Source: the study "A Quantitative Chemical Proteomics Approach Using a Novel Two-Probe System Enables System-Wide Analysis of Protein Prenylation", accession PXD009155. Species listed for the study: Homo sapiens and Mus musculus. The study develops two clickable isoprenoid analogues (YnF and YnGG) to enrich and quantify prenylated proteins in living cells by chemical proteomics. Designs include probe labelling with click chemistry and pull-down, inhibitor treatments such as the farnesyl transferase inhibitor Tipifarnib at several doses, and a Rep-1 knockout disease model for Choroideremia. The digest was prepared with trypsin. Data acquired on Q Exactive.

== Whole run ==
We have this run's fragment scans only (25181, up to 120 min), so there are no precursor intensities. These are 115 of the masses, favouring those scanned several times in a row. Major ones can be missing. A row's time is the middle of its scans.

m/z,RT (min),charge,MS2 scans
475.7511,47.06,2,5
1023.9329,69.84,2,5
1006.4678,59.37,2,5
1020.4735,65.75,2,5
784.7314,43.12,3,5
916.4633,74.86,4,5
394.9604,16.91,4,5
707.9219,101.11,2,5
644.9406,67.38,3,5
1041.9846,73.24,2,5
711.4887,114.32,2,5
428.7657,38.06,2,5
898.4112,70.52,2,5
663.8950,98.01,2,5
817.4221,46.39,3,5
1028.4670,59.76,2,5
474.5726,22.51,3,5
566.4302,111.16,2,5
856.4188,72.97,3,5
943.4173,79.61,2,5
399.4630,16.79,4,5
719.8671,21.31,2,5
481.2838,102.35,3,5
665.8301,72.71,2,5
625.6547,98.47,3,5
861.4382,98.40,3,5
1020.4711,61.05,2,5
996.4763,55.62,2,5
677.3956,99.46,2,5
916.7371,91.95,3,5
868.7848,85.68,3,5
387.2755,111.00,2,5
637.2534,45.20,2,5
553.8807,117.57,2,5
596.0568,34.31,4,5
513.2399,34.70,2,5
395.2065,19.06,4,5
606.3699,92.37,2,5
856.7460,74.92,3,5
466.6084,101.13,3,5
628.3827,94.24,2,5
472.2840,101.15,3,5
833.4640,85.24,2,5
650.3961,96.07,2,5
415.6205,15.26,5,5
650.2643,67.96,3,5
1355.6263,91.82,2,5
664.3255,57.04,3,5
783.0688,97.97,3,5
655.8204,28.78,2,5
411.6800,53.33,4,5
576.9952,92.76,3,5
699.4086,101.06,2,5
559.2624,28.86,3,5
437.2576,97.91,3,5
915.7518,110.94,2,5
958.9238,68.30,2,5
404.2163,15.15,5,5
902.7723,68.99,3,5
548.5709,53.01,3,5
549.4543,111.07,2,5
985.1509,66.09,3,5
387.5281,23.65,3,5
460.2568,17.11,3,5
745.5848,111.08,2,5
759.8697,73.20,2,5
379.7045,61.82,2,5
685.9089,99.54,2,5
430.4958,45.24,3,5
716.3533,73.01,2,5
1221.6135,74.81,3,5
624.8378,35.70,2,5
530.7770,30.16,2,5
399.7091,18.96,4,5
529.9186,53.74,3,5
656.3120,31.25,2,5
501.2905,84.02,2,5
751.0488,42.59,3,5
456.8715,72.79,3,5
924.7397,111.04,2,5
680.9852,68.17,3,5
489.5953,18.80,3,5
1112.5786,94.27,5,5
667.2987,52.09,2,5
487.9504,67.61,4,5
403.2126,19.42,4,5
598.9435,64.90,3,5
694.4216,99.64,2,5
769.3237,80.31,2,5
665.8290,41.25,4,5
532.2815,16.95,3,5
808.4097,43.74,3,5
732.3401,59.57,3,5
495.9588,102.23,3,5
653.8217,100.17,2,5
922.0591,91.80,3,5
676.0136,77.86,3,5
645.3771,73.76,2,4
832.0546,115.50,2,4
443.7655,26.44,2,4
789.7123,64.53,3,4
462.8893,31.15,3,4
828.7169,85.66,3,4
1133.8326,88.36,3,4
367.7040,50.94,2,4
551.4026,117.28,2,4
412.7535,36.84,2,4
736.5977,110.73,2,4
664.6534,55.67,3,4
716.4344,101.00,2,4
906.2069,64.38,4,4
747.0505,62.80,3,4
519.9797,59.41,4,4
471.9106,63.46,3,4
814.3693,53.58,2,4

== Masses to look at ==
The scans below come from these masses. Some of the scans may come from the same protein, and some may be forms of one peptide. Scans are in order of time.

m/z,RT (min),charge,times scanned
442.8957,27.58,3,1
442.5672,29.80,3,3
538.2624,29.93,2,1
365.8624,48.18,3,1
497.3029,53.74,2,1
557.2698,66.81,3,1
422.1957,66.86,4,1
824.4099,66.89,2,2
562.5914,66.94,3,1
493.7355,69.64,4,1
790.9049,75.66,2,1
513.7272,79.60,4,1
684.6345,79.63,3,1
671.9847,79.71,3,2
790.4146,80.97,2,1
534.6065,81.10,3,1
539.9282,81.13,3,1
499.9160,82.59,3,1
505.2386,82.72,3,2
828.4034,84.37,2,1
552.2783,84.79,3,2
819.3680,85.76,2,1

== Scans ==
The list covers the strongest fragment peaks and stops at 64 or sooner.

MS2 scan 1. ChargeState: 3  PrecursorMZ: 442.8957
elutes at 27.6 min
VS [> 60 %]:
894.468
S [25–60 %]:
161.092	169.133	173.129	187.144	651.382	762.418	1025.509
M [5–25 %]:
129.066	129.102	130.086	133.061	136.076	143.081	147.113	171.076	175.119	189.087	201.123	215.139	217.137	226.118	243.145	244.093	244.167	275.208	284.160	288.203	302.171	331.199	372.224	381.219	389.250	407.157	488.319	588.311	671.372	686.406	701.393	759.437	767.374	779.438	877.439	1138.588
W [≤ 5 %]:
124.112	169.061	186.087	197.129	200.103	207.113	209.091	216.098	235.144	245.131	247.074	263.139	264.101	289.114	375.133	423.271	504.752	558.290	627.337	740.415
Ion assignments:
* 129.10 = y1-H2O+
* 130.09 = y1-NH3+
* 136.08 = imm. Y
* 147.11 = y1+
* 161.09 = a2+
* 171.08 = b2-H2O+
* 173.13 = internal-SL-CO
* 189.09 = b2+
* 201.12 = internal-SL
* 216.10 = internal-N(deam)Q-CO
* 217.14 = internal-LM-CO
* 235.14 = internal-YV-CO
* 243.15 = internal-NK
* 244.09 = internal-N(deam)Q
* 245.13 = internal-LM
* 247.07 = internal-MN(deam)
* 263.14 = internal-YV
* 275.21 = y2+
* 284.16 = b3-H2O+
* 302.17 = b3+
* 372.22 = y3-NH3+
* 375.13 = internal-MN(deam)Q
* 389.25 = y3+
* 407.16 = internal-N(deam)QY
* 488.32 = y4+
* 651.38 = y5+
* 762.42 = y6-NH3+
* 779.44 = y6+
* 877.44 = y7-NH3+
* 894.47 = y7+
* 1025.51 = y8+
* 1138.59 = y9+
Best candidate: TSLMN(deam)QYVNKK - confident, 98%

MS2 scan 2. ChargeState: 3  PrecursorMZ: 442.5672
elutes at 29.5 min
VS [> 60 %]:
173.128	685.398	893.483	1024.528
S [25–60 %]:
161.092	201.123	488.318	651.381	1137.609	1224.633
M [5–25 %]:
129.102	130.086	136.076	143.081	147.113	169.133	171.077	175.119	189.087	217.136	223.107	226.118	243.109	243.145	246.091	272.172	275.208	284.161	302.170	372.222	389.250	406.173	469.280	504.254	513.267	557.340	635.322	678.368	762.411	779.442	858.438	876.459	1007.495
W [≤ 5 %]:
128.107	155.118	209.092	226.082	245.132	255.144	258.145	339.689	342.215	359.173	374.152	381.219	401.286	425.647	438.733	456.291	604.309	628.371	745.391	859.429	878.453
Compared with scan 1, the neutral mass is about 0.99 Da lighter. Recurring here: that scan's b2+, b3+, y1+, y2+, y3+, y4+, y5+ and y6+. Shifted by that mass: that scan's y7+ to 893.48, y8+ to 1024.53, y9+ to 1137.61.
Ion assignments:
* 129.10 = y1-H2O+
* 130.09 = y1-NH3+
* 136.08 = imm. Y
* 147.11 = y1+
* 161.09 = a2+
* 171.08 = b2-H2O+
* 189.09 = b2+
* 217.14 = internal-LM-CO
* 243.11 = internal-NQ
* 243.15 = internal-NK
* 245.13 = internal-LM
* 246.09 = internal-MN
* 275.21 = y2+
* 284.16 = b3-H2O+
* 302.17 = b3+
* 342.22 = internal-VNK
* 359.17 = internal-LMN
* 372.22 = y3-NH3+
* 374.15 = internal-MNQ
* 389.25 = y3+
* 406.17 = internal-NQY
* 438.73 = y7-NH3++
* 488.32 = y4+
* 504.25 = y8-NH3++
* 604.31 = y10-NH3++
* 651.38 = y5+
* 762.41 = y6-NH3+
* 779.44 = y6+
* 876.46 = y7-NH3+
* 893.48 = y7+
* 1007.50 = y8-NH3+
* 1024.53 = y8+
* 1137.61 = y9+
* 1224.63 = y10+
Best candidate: TSLMNQYVNKK - confident, 99%
Probable second peptide in the scan: TVGATALPR [z=2] - y1+ 175.12, b2+ 201.12, b3+ 258.15, y2+ 272.17, y4+ 456.29, y5+ 557.34, y7+ 685.40

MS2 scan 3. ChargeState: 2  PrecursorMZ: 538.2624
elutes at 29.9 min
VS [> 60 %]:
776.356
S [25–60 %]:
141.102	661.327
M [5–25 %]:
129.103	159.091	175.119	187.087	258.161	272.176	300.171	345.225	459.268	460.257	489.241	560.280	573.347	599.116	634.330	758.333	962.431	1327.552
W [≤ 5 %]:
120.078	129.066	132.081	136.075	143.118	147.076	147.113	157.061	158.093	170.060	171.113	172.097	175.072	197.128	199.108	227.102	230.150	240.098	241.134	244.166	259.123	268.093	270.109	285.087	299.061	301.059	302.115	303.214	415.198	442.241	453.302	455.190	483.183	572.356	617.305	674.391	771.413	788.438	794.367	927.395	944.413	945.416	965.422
Ion assignments:
* 129.07 = internal-AG
* 158.09 = y1-NH3+
* 159.09 = imm. W
* 175.12 = y1+
* 272.18 = a2+
* 300.17 = b2+
* 302.12 = internal-WD
* 415.20 = b3+
* 489.24 = y4+
* 560.28 = y5+
* 661.33 = y6+
* 776.36 = y7+
* 962.43 = y8+
Best candidate: LWDTAGQER - tentative, 50%; IWDTAGQER - tentative, 50%
The I/L forms fit the peaks equally well.

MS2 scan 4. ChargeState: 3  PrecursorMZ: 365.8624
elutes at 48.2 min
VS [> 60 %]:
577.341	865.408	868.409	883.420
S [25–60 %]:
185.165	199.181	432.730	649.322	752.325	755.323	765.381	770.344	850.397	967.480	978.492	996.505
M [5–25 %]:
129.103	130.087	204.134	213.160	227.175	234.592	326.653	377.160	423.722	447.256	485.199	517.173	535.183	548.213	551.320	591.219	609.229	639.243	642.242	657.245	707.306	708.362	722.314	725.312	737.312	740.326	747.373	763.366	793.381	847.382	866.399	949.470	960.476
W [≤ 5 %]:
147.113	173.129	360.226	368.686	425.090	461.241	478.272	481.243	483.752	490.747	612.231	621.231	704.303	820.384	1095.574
Ion assignments:
* 129.10 = y1-H2O+
* 130.09 = y1-NH3+
* 147.11 = y1+
* 185.17 = a2+
* 199.18 = internal-II-CO
* 204.13 = y2+
* 213.16 = b2+
* 227.18 = internal-II
* 360.23 = y4+
* 377.16 = y8-NH3++
* 447.26 = y5+
* 639.24 = y7-H2O+
* 649.32 = b6+
* 657.25 = y7+
* 752.33 = y8-H2O+
* 765.38 = a8+
* 770.34 = y8+
* 793.38 = b8+
* 865.41 = y9-H2O+
* 866.40 = y9-NH3+
* 883.42 = y9+
* 949.47 = b10+
* 978.49 = y10-H2O+
* 996.51 = y10+
* 1095.57 = precursor+
Best candidate: VIILGDSGVGK + a calcium ion in place of two protons (+37.947 Da) (site open) - fairly confident, 90%

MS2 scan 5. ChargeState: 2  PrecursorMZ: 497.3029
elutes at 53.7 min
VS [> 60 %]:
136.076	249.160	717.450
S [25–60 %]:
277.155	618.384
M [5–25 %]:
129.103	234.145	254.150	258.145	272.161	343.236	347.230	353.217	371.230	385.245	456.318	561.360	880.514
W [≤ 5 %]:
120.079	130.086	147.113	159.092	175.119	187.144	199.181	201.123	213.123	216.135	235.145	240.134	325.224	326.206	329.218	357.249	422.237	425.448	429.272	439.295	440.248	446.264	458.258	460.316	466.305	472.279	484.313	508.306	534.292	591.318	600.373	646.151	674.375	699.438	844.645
Ion assignments:
* 129.10 = y1-H2O+
* 130.09 = y1-NH3+
* 136.08 = imm. Y
* 147.11 = y1+
* 201.12 = internal-IS
* 216.14 = y2-H2O+
* 234.15 = y2+
* 240.13 = internal-VGT-H2O
* 249.16 = a2+
* 254.15 = internal-GTL-H2O
* 258.15 = internal-VGT
* 272.16 = internal-GTL
* 277.16 = b2+
* 329.22 = y3-H2O+
* 347.23 = y3+
* 371.23 = internal-VGTL
* 385.25 = internal-GTLI
* 460.32 = y4+
* 534.29 = b5+
* 561.36 = y5+
* 600.37 = y6-H2O+
* 618.38 = y6+
* 699.44 = y7-H2O+
* 717.45 = y7+
* 880.51 = y8+
Best candidate: LYVGTLISK - confident, 99%

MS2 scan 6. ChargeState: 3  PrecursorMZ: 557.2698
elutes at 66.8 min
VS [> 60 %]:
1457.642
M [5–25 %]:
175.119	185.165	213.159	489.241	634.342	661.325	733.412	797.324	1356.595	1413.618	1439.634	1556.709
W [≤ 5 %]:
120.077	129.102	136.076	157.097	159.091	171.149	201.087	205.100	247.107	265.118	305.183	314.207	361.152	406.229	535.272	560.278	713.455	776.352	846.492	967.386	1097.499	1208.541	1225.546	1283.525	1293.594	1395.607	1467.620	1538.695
Ion assignments:
* 159.09 = imm. W
* 175.12 = y1+
* 185.17 = a2+
* 213.16 = b2+
* 314.21 = b3+
* 361.15 = internal-TMQ
* 489.24 = y4+
* 560.28 = y5+
* 661.33 = y6+
* 967.39 = y8-NH3+
* 1097.50 = y9+
* 1225.55 = y10+
* 1356.60 = y11+
* 1439.63 = y12-H2O+
* 1457.64 = y12+
* 1538.70 = y13-H2O+
* 1556.71 = y13+
Best candidate: LVTMQIWDTAGQER with a sodium ion in place of a proton (+21.982 Da) (unlocalised) - fairly confident, 90%

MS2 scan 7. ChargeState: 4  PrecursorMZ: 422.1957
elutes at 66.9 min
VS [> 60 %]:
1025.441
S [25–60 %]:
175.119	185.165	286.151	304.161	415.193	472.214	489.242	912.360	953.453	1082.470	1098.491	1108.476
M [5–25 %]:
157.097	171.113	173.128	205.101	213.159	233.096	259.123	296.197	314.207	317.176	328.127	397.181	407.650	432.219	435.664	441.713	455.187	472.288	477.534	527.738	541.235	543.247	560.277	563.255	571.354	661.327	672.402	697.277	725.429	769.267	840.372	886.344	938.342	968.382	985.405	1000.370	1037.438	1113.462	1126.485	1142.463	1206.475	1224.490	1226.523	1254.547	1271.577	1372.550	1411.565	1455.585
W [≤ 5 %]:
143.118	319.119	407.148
Against scan 6, this peptide measures about 15.97 Da heavier. Recurring here: that scan's b2+, b3+, y1+, y4+, y5+ and y6+. Shifted by that mass: that scan's y9+ to 1113.46, y11+ to 1372.55.
Ion assignments:
* 175.12 = y1+
* 185.17 = a2+
* 205.10 = internal-TM-CO
* 213.16 = b2+
* 233.10 = internal-TM
* 286.15 = y2-H2O+
* 296.20 = b3-H2O+
* 304.16 = y2+
* 314.21 = b3+
* 407.65 = y7++
* 415.19 = y3-NH3+
* 432.22 = y3+
* 472.21 = y4-NH3+
* 489.24 = y4+
* 543.25 = y5-NH3+
* 560.28 = y5+
* 661.33 = y6+
* 1000.37 = y8+
* 1025.44 = b8+
* 1098.49 = a9+
* 1108.48 = b9-H2O+
* 1113.46 = y9+
* 1126.49 = b9+
* 1224.49 = y10-NH3+
* 1254.55 = b11+
* 1372.55 = y11+
* 1455.59 = y12-H2O+
Best candidate: LVTMQIWDTAGQER plus a calcium ion in place of two protons (+37.947 Da), site not determined - fairly confident, 90%

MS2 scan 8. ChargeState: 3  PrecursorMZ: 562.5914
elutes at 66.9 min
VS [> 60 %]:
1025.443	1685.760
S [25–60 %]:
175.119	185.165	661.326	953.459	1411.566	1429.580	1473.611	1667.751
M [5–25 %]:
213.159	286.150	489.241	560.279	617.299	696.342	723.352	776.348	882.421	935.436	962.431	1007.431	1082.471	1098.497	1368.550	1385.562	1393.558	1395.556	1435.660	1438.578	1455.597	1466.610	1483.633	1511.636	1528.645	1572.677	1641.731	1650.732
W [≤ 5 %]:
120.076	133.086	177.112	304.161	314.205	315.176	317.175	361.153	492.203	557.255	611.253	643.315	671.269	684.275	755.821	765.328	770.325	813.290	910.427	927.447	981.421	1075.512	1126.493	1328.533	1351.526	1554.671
Same neutral mass and time as scan 7, whose b2+, b3+, b8+, b9+, y2+, y4+, y5+ and y6+ are here too. So it is probably the same peptide, although on its own this scan gives no match.
Ion assignments: no ion series assigned
Best candidate: no reliable match

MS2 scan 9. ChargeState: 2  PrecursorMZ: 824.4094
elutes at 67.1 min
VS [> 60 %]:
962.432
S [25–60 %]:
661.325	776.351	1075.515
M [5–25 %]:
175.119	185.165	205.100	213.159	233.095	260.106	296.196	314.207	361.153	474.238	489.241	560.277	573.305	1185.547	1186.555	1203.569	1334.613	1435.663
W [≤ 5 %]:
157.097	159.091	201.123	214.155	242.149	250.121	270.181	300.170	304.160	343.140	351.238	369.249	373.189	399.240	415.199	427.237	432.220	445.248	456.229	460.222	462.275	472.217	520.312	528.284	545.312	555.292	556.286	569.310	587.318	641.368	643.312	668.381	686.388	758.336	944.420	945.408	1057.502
Against scan 6, the neutral mass is about 21.98 Da lighter. The peaks in common include that scan's b2+, b3+, y1+, y4+, y5+ and y6+. Shifted by that mass: scan 6's y9+ to 1075.52, y10+ to 1203.57, y11+ to 1334.61, y12+ to 1435.66.
Ion assignments:
* 159.09 = imm. W
* 175.12 = y1+
* 185.17 = a2+
* 201.12 = internal-VT
* 205.10 = internal-TM-CO
* 213.16 = b2+
* 214.16 = internal-QI-CO
* 233.10 = internal-TM
* 242.15 = internal-QI
* 260.11 = internal-MQ
* 296.20 = b3-H2O+
* 300.17 = internal-IW
* 304.16 = y2+
* 314.21 = b3+
* 343.14 = internal-TMQ-H2O
* 361.15 = internal-TMQ
* 373.19 = internal-MQI
* 415.20 = internal-IWD
* 427.24 = b4-H2O+
* 432.22 = y3+
* 445.25 = b4+
* 460.22 = internal-VTMQ
* 472.22 = y4-NH3+
* 474.24 = internal-TMQI
* 489.24 = y4+
* 545.31 = a5+
* 555.29 = b5-H2O+
* 560.28 = y5+
* 573.31 = b5+
* 643.31 = y6-H2O+
* 661.33 = y6+
* 668.38 = b6-H2O+
* 686.39 = b6+
* 758.34 = y7-H2O+
* 776.35 = y7+
* 944.42 = y8-H2O+
* 945.41 = y8-NH3+
* 962.43 = y8+
* 1057.50 = y9-H2O+
* 1075.52 = y9+
* 1186.56 = y10-NH3+
* 1203.57 = y10+
* 1334.61 = y11+
* 1435.66 = y12+
Best candidate: LVTMQIWDTAGQER - confident, 99%

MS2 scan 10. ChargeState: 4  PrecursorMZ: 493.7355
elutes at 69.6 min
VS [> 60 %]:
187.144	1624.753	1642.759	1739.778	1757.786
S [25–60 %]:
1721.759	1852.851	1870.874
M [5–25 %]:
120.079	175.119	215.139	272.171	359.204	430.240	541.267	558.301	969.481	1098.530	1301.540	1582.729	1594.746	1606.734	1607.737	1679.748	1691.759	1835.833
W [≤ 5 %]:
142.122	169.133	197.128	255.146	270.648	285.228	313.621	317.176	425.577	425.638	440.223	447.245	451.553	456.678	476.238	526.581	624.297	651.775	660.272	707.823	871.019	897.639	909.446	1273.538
Ion assignments:
* 120.08 = imm. F
* 175.12 = y1+
* 187.14 = a2+
* 197.13 = b2-H2O+
* 215.14 = b2+
* 255.15 = y2-NH3+
* 270.65 = y5-H2O++
* 272.17 = y2+
* 359.20 = y3+
* 430.24 = y4+
* 541.27 = y5-NH3+
* 558.30 = y5+
* 624.30 = y15+++
* 707.82 = b11++
* 1098.53 = y9+
* 1301.54 = b10+
* 1624.75 = y13-H2O+
* 1642.76 = y13+
* 1739.78 = y14-H2O+
* 1757.79 = y14+
* 1852.85 = y15-H2O+
* 1870.87 = y15+
Best candidate: TLDSWRDEFLIQASPR with a calcium ion in place of two protons (+37.947 Da); the site is not settled - fairly confident, 90%

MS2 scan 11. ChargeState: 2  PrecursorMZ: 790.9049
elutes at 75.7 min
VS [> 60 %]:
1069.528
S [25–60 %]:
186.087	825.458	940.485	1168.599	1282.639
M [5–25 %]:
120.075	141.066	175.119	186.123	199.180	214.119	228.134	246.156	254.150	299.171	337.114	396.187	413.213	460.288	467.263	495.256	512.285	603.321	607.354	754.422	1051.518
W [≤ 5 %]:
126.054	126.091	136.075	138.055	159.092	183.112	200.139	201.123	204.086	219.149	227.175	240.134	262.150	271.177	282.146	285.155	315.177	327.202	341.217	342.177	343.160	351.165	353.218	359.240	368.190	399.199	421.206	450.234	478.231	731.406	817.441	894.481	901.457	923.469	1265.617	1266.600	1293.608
Ion assignments:
* 175.12 = y1+
* 186.09 = b2+
* 186.12 = internal-NV-CO
* 200.14 = internal-NI-CO
* 214.12 = internal-NV
* 228.13 = internal-NI
* 246.16 = y2+
* 271.18 = a3+
* 282.15 = b3-NH3+
* 299.17 = b3+
* 327.20 = internal-INV
* 342.18 = internal-NIN
* 343.16 = internal-NVE
* 359.24 = y3+
* 396.19 = b4-NH3+
* 413.21 = b4+
* 460.29 = y4+
* 495.26 = b5-NH3+
* 512.29 = b5+
* 607.35 = y5+
* 754.42 = y6+
* 825.46 = y7+
* 923.47 = y8-NH3+
* 940.49 = y8+
* 1051.52 = y9-H2O+
* 1069.53 = y9+
* 1168.60 = y10+
* 1265.62 = y11-NH3+
* 1282.64 = y11+
Best candidate: ANINVEN(deam)AFFTLAR - confident, 99%

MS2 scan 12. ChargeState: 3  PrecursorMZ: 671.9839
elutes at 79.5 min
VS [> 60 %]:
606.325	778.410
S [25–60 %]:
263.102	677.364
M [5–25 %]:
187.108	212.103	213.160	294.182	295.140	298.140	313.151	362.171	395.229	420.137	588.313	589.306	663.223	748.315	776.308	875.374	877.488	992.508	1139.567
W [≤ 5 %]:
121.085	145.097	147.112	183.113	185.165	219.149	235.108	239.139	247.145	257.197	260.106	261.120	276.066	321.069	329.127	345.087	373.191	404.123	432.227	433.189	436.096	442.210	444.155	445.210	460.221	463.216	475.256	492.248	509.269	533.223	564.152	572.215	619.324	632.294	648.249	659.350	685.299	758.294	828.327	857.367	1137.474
Ion assignments:
* 147.11 = y1+
* 185.17 = internal-VL-CO
* 212.10 = internal-PN
* 213.16 = internal-VL
* 219.15 = internal-VF-CO
* 235.11 = internal-FD-CO
* 247.15 = internal-VF
* 260.11 = internal-C(cam)V
* 263.10 = internal-FD
* 276.07 = internal-DC(cam)
* 294.18 = y2+
* 295.14 = internal-PNT-H2O
* 313.15 = internal-PNT
* 321.07 = internal-C(cam)C(cam)
* 362.17 = internal-VFD
* 373.19 = internal-C(cam)VL
* 395.23 = y3+
* 404.12 = b4+
* 420.14 = internal-C(cam)C(cam)V
* 436.10 = internal-DC(cam)C(cam)
* 460.22 = internal-PNTF
* 463.22 = internal-FDVT
* 475.26 = internal-LVFD
* 492.25 = y4-NH3+
* 509.27 = y4+
* 533.22 = internal-C(cam)C(cam)VL
* 564.15 = b5+
* 588.31 = y5-H2O+
* 606.33 = y5+
* 659.35 = y6-H2O+
* 663.22 = b6+
* 677.36 = y6+
* 748.32 = a7+
* 758.29 = b7-H2O+
* 776.31 = b7+
* 778.41 = y7+
* 857.37 = b8-H2O+
* 875.37 = b8+
* 877.49 = y8+
* 992.51 = y9+
* 1137.47 = b10+
* 1139.57 = y10+
Best candidate: GADC(cam)C(cam)VLVFDVTAPNTFK - confident, 99%

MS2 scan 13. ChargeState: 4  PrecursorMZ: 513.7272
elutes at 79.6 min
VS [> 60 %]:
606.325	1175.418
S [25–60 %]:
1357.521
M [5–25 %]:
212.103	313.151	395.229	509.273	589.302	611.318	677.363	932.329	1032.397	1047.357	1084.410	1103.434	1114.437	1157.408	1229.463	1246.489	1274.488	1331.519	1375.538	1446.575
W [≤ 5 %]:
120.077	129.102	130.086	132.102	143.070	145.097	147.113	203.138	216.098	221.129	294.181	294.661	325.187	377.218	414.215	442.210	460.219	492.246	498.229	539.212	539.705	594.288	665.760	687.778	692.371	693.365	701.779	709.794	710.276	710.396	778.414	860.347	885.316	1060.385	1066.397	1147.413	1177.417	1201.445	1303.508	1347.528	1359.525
Relative to scan 12, the neutral mass is about 37.95 Da heavier. Shared peaks include scan 12's y1+, y2+, y3+, y4+, y5+, y6+ and y7+. Shifted by that mass: that scan's b10+ to 1175.42.
Ion assignments:
* 129.10 = y1-H2O+
* 130.09 = y1-NH3+
* 147.11 = y1+
* 212.10 = internal-PN
* 216.10 = internal-NT
* 294.18 = y2+
* 294.66 = y5-H2O++
* 313.15 = internal-PNT
* 377.22 = y3-H2O+
* 395.23 = y3+
* 460.22 = internal-PNTF
* 492.25 = y4-NH3+
* 509.27 = y4+
* 589.30 = y5-NH3+
* 606.33 = y5+
* 611.32 = y11-NH3++
* 677.36 = y6+
* 778.41 = y7+
* 1032.40 = a9+
* 1060.39 = b9+
* 1157.41 = b10-H2O+
* 1175.42 = b10+
* 1246.49 = a11+
* 1274.49 = b11+
* 1357.52 = b12-H2O+
* 1375.54 = b12+
* 1446.58 = b13+
Best candidate: GADC(cam)C(cam)VLVFDVTAPNTFK + a calcium ion in place of two protons (+37.947 Da) (site open) - fairly confident, 90%

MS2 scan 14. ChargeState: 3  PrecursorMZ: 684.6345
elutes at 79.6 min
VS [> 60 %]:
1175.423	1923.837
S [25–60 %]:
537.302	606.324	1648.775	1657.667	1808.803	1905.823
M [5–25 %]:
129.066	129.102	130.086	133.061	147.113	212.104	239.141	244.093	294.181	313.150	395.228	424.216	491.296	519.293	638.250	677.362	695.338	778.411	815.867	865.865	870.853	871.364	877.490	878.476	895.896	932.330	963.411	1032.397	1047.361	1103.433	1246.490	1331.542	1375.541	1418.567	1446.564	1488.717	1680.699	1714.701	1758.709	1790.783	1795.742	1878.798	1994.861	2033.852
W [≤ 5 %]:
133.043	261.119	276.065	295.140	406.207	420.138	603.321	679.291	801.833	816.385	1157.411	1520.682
The same neutral mass as scan 13, at another charge and at about the same time. A modification may sit on another residue here, which would move the fragments between the two sites. The peaks in common include scan 13's b12+, b13+, y1+, y2+, y3+, y5+, y6+ and y7+.
Ion assignments:
* 129.07 = b2+
* 129.10 = y1-H2O+
* 130.09 = y1-NH3+
* 133.04 = imm. C(cam)
* 147.11 = y1+
* 212.10 = internal-PN
* 244.09 = b3+
* 276.07 = internal-DC(cam)
* 294.18 = y2+
* 295.14 = internal-PNT-H2O
* 313.15 = internal-PNT
* 395.23 = y3+
* 420.14 = internal-C(cam)C(cam)V
* 606.32 = y5+
* 677.36 = y6+
* 695.34 = y12++
* 778.41 = y7+
* 816.39 = y14-NH3++
* 877.49 = y8+
* 895.90 = y15-H2O++
* 1157.41 = b10-H2O+
* 1175.42 = b10+
* 1375.54 = b12+
* 1418.57 = a13+
* 1446.56 = b13+
* 1648.78 = y14+
* 1657.67 = b15+
* 1758.71 = b16+
* 1790.78 = y15-H2O+
* 1808.80 = y15+
* 1905.82 = y16-H2O+
* 1923.84 = y16+
* 1994.86 = y17+
Best candidate: GADC(cam)C(cam)VLVFDVTAPNTFK with a calcium ion in place of two protons (+37.947 Da); the site is not settled - fairly confident, 90%

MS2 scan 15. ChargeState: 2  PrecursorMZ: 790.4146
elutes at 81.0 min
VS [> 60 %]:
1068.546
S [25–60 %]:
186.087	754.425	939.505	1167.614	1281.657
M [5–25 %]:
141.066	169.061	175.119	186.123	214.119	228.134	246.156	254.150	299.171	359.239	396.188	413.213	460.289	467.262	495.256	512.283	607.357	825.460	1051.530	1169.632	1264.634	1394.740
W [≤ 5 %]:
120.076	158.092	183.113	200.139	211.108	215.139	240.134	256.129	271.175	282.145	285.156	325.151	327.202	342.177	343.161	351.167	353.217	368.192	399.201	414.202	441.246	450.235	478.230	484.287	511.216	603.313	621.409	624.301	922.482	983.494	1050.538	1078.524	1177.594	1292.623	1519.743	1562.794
Against scan 11, this peptide measures about 0.98 Da lighter. The peaks in common include that scan's b5+, y1+, y2+, y3+, y4+, y5+, y6+ and y7+. Moved by the same mass: scan 11's y8+ to 939.51, y9+ to 1068.55, y10+ to 1167.61, y11+ to 1281.66.
Ion assignments:
* 158.09 = a2+
* 169.06 = b2-NH3+
* 175.12 = y1+
* 186.09 = b2+
* 186.12 = internal-NV-CO
* 200.14 = internal-NI-CO
* 214.12 = internal-NV
* 215.14 = internal-TL
* 228.13 = internal-NI
* 246.16 = y2+
* 271.18 = a3+
* 282.15 = b3-NH3+
* 299.17 = b3+
* 325.15 = internal-NVE-H2O
* 327.20 = internal-INV
* 342.18 = internal-NIN
* 343.16 = internal-NVE
* 359.24 = y3+
* 396.19 = b4-NH3+
* 413.21 = b4+
* 441.25 = internal-NINV
* 460.29 = y4+
* 484.29 = a5+
* 495.26 = b5-NH3+
* 512.28 = b5+
* 607.36 = y5+
* 624.30 = b6-NH3+
* 754.43 = y6+
* 825.46 = y7+
* 922.48 = y8-NH3+
* 939.51 = y8+
* 1050.54 = y9-H2O+
* 1068.55 = y9+
* 1167.61 = y10+
* 1264.63 = y11-NH3+
* 1281.66 = y11+
* 1394.74 = y12+
Best candidate: ANINVENAFFTLAR - confident, 99%

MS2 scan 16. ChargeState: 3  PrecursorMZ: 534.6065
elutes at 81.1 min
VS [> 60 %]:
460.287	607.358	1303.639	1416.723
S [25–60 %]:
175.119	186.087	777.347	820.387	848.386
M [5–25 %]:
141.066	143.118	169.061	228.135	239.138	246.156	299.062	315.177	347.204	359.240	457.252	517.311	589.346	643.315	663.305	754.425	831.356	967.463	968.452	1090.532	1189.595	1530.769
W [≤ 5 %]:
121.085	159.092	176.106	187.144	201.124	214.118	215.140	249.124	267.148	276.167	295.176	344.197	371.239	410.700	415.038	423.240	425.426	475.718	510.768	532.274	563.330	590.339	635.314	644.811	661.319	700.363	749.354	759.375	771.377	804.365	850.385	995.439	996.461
Compared with scan 15, this peptide measures about 21.98 Da heavier. Shared peaks include scan 15's b2+, y1+, y2+, y3+, y4+, y5+ and y6+. Moved by the same mass: scan 15's y9+ to 1090.53, y10+ to 1189.60, y11+ to 1303.64, y12+ to 1416.72.
Ion assignments:
* 169.06 = b2-NH3+
* 175.12 = y1+
* 186.09 = b2+
* 187.14 = internal-TL-CO
* 214.12 = internal-NV
* 215.14 = internal-TL
* 228.14 = internal-NI
* 246.16 = y2+
* 249.12 = internal-FT
* 295.18 = y5-H2O++
* 359.24 = y3+
* 460.29 = y4+
* 589.35 = y5-H2O+
* 607.36 = y5+
* 635.31 = a6+
* 643.32 = y11-H2O++
* 663.31 = b6+
* 749.35 = a7+
* 754.43 = y6+
* 777.35 = b7+
* 820.39 = a8+
* 831.36 = b8-NH3+
* 848.39 = b8+
* 1090.53 = y9+
* 1189.60 = y10+
* 1303.64 = y11+
* 1416.72 = y12+
* 1530.77 = y13+
Best candidate: ANINVENAFFTLAR and a sodium ion in place of a proton (+21.982 Da), position not fixed by the fragments - fairly confident, 90%

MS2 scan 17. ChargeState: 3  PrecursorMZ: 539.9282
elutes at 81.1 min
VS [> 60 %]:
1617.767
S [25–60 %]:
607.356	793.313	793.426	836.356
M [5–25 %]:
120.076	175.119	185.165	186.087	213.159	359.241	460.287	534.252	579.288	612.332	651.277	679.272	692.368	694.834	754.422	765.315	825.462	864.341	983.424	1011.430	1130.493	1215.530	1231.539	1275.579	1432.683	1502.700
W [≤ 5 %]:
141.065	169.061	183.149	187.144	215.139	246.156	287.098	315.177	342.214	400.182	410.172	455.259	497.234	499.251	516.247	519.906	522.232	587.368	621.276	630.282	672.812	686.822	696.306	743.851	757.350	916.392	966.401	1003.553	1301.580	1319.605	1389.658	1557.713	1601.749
Relative to scan 15, this peptide measures about 37.95 Da heavier. The peaks in common include scan 15's b2+, y1+, y2+, y3+, y4+, y5+, y6+ and y7+. Shifted by that mass: scan 15's y11+ to 1319.61, y12+ to 1432.68.
Ion assignments:
* 169.06 = b2-NH3+
* 175.12 = y1+
* 186.09 = b2+
* 246.16 = y2+
* 342.21 = y3-NH3+
* 359.24 = y3+
* 460.29 = y4+
* 516.25 = y13+++
* 534.25 = precursor-NH3+++
* 607.36 = y5+
* 651.28 = a6+
* 679.27 = b6+
* 754.42 = y6+
* 765.32 = a7+
* 793.31 = b7+
* 825.46 = y7+
* 1319.61 = y11+
* 1432.68 = y12+
* 1617.77 = precursor+
Best candidate: ANINVENAFFTLAR with a calcium ion in place of two protons (+37.947 Da); the site is not settled - fairly confident, 90%

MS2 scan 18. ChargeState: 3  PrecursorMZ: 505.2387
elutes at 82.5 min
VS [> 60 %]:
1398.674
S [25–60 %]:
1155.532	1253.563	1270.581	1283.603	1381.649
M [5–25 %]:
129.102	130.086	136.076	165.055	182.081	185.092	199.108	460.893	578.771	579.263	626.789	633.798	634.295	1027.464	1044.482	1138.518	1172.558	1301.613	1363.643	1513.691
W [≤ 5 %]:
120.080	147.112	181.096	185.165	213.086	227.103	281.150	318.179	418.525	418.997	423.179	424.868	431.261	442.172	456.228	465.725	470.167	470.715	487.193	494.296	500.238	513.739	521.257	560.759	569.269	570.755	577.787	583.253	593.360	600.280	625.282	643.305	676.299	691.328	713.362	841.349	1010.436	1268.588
Ion assignments: no ion series assigned
Best candidate: not identified

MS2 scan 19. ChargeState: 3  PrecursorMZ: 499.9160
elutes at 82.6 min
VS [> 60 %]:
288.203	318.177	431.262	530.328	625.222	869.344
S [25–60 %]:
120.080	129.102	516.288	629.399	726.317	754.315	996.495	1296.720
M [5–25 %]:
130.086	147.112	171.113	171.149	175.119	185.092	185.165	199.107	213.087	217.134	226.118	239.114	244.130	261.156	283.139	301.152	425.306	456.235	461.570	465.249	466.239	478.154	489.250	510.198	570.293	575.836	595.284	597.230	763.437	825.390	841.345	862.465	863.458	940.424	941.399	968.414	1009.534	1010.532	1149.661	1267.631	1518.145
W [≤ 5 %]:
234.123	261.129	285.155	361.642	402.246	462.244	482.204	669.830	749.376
Ion assignments:
* 120.08 = imm. F
* 129.10 = y1-H2O+
* 130.09 = y1-NH3+
* 147.11 = y1+
* 171.11 = internal-LG
* 185.09 = a2+
* 213.09 = b2+
* 244.13 = y2-NH3+
* 261.16 = y2+
* 285.16 = internal-LGN
* 301.15 = y3-NH3+
* 318.18 = y3+
* 431.26 = y4+
* 461.57 = y12+++
* 478.15 = b4+
* 510.20 = internal-PE(na)NF
* 530.33 = y5+
* 597.23 = a5+
* 625.22 = b5+
* 629.40 = y6+
* 749.38 = precursor++
* 754.32 = internal-PE(na)NFPF
* 841.35 = a7+
* 869.34 = b7+
* 968.41 = b8+
Best candidate: DPENFPFVVLGNK with a sodium ion in place of a proton (+21.982 Da); the site is not settled - fairly confident, 90%

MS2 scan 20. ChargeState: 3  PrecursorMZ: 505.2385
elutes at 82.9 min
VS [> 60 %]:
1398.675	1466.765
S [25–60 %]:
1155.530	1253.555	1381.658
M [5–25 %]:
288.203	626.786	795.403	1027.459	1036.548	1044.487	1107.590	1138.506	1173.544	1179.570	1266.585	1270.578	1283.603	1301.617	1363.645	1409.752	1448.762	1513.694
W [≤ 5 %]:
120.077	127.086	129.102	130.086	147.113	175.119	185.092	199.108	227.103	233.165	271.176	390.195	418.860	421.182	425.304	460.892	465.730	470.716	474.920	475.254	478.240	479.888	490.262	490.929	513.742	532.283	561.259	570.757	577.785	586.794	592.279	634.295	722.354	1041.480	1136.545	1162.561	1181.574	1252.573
Ion assignments: no ion series assigned
Best candidate: none found

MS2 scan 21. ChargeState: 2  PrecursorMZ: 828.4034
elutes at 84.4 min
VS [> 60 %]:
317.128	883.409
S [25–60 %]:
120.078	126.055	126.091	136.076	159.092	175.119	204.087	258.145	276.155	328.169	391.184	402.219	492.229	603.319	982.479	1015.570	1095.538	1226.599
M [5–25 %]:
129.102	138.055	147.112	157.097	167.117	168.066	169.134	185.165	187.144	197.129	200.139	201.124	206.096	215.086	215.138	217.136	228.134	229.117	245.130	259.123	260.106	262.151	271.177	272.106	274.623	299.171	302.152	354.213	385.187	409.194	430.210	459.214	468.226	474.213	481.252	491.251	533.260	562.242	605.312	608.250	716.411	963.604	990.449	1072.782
Ion assignments:
* 129.10 = y1-H2O+
* 136.08 = imm. Y
* 147.11 = y1+
* 187.14 = internal-IT-CO
* 197.13 = internal-IT-H2O
* 201.12 = internal-DI-CO
* 215.14 = internal-IT
* 217.14 = internal-IM-CO
* 229.12 = internal-DI
* 245.13 = internal-IM
* 258.15 = y2-H2O+
* 260.11 = b3+
* 276.16 = y2+
* 302.15 = internal-MGI
* 317.13 = b4+
* 391.18 = y3+
* 402.22 = a5+
* 430.21 = b5+
* 474.21 = y4-H2O+
* 491.25 = internal-LVYD
* 492.23 = y4+
* 605.31 = y5+
* 883.41 = y7+
* 982.48 = y8+
* 1095.54 = y9+
* 1226.60 = y10+
Best candidate: GAMGIMLVYDITN(deam)EK - confident, 99%

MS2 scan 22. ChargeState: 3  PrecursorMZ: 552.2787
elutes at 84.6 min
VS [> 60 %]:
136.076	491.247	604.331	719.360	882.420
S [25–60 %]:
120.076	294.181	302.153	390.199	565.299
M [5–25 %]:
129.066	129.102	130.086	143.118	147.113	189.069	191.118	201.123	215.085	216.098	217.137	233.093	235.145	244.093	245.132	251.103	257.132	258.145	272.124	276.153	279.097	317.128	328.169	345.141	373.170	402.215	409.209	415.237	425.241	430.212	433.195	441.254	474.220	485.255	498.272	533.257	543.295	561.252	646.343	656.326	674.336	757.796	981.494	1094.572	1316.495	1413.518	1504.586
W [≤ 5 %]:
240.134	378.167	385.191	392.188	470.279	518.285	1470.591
Compared with scan 21, this peptide measures about 0.98 Da lighter. Shared peaks include scan 21's b4+, b5+, y1+ and y2+. Shifted by that mass: that scan's y3+ to 390.20, y4+ to 491.25, y5+ to 604.33, y7+ to 882.42, y8+ to 981.49.
Ion assignments:
* 129.07 = b2+
* 129.10 = y1-H2O+
* 130.09 = y1-NH3+
* 136.08 = imm. Y
* 147.11 = y1+
* 189.07 = internal-MG
* 216.10 = internal-TN
* 217.14 = internal-IM-CO
* 244.09 = internal-NE
* 245.13 = internal-IM
* 251.10 = internal-YD-CO
* 258.15 = y2-H2O+
* 276.15 = y2+
* 279.10 = internal-YD
* 302.15 = internal-MGI
* 317.13 = b4+
* 345.14 = internal-TNE
* 373.17 = y3-NH3+
* 378.17 = internal-VYD
* 390.20 = y3+
* 402.22 = a5+
* 415.24 = internal-GIML
* 430.21 = b5+
* 433.20 = internal-MGIM
* 474.22 = y4-NH3+
* 491.25 = y4+
* 533.26 = a6+
* 561.25 = b6+
* 604.33 = y5+
* 646.34 = a7+
* 656.33 = b7-H2O+
* 674.34 = b7+
* 719.36 = y6+
* 882.42 = y7+
* 981.49 = y8+
* 1094.57 = y9+
Best candidate: GAMGIMLVYDITNEK - confident, 99%

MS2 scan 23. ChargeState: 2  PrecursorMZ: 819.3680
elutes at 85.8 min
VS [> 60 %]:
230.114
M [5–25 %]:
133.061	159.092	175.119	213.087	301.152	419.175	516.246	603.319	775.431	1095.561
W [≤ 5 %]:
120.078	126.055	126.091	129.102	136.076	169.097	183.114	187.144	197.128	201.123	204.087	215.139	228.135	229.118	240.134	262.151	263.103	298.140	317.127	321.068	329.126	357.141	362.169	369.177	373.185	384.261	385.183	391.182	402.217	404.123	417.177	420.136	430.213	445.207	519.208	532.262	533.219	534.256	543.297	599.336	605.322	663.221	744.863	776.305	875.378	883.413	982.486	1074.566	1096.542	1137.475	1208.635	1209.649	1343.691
Against scan 12, this peptide measures about 376.21 Da lighter. The peaks in common include that scan's b4+, b6+, b7+, b8+ and b10+. Shifted by that mass: scan 12's y4+ to 133.06 (y1+ here), y5+ to 230.11 (y2+ here), y6+ to 301.15 (y3+ here).
Ion assignments:
* 120.08 = imm. F
* 133.06 = y1+
* 169.10 = internal-AP
* 183.11 = internal-VT-H2O
* 201.12 = internal-VT
* 213.09 = y2-NH3+
* 230.11 = y2+
* 263.10 = internal-FD
* 301.15 = y3+
* 321.07 = internal-C(cam)C(cam)
* 362.17 = internal-VFD
* 404.12 = b4+
* 420.14 = internal-C(cam)C(cam)V
* 533.22 = internal-C(cam)C(cam)VL
* 663.22 = b6+
* 776.31 = b7+
* 875.38 = b8+
* 1074.57 = y10+
* 1137.48 = b10+
Best candidate: GADC(cam)C(cam)VLVFDVTAPN - confident, 99%

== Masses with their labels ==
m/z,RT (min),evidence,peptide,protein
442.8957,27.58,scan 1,TSLMN(deam)QYVNKK,RAB7A
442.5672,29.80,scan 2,TSLMNQYVNKK,RAB7A
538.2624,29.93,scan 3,LWDTAGQER (I or L uncertain),RAB7A (or a close relative)
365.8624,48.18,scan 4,"VIILGDSGVGK plus a calcium ion in place of two protons (+37.947 Da), site not determined",RAB7A
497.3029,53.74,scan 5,LYVGTLISK,SMDT1
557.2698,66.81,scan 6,LVTMQIWDTAGQER with a sodium ion in place of a proton (+21.982 Da) (unlocalised),RAB7A
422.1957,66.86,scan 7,"LVTMQIWDTAGQER, carrying a calcium ion in place of two protons (+37.947 Da) at an undetermined site",RAB7A
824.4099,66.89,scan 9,LVTMQIWDTAGQER,RAB7A
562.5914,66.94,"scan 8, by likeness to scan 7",LVTMQIWDTAGQER with a calcium ion in place of two protons (+37.947 Da); the site is not settled,RAB7A
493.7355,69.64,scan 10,"TLDSWRDEFLIQASPR and a calcium ion in place of two protons (+37.947 Da), position not fixed by the fragments",RAB7A
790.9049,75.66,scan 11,ANINVEN(deam)AFFTLAR,RAB8A
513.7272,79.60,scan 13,GADC(cam)C(cam)VLVFDVTAPNTFK with a calcium ion in place of two protons (+37.947 Da) (unlocalised),RAB7A
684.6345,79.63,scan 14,"GADC(cam)C(cam)VLVFDVTAPNTFK and a calcium ion in place of two protons (+37.947 Da), position not fixed by the fragments",RAB7A
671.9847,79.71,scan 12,GADC(cam)C(cam)VLVFDVTAPNTFK,RAB7A
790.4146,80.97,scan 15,ANINVENAFFTLAR,RAB8A
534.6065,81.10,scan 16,ANINVENAFFTLAR with a sodium ion in place of a proton (+21.982 Da) (unlocalised),RAB8A
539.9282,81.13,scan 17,ANINVENAFFTLAR with a calcium ion in place of two protons (+37.947 Da) (unlocalised),RAB8A
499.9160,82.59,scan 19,DPENFPFVVLGNK with a sodium ion in place of a proton (+21.982 Da); the site is not settled,RAB7A
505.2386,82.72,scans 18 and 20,unknown,-
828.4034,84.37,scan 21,GAMGIMLVYDITN(deam)EK,RAB8A (or a close relative)
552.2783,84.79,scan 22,GAMGIMLVYDITNEK,RAB8A (or a close relative)
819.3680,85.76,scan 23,GADC(cam)C(cam)VLVFDVTAPN,RAB7A

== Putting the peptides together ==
- Scans 1, 2, 3, 4, 6, 7, 9, 10, 12, 13, 14, 19 and 23: 8 peptides of Ras-related protein Rab-7a (RAB7A, P51149). These scans cover residues 11-32, 56-69 and 80-126 of its 207 residues. 1 of the peptides could also come from a close relative.
- Scans 11, 15, 16, 17, 21 and 22: 2 peptides of Ras-related protein Rab-8A (RAB8A, P61006). These scans cover residues 80-94 and 154-167 of its 207 residues. 1 of the peptides could also come from a close relative.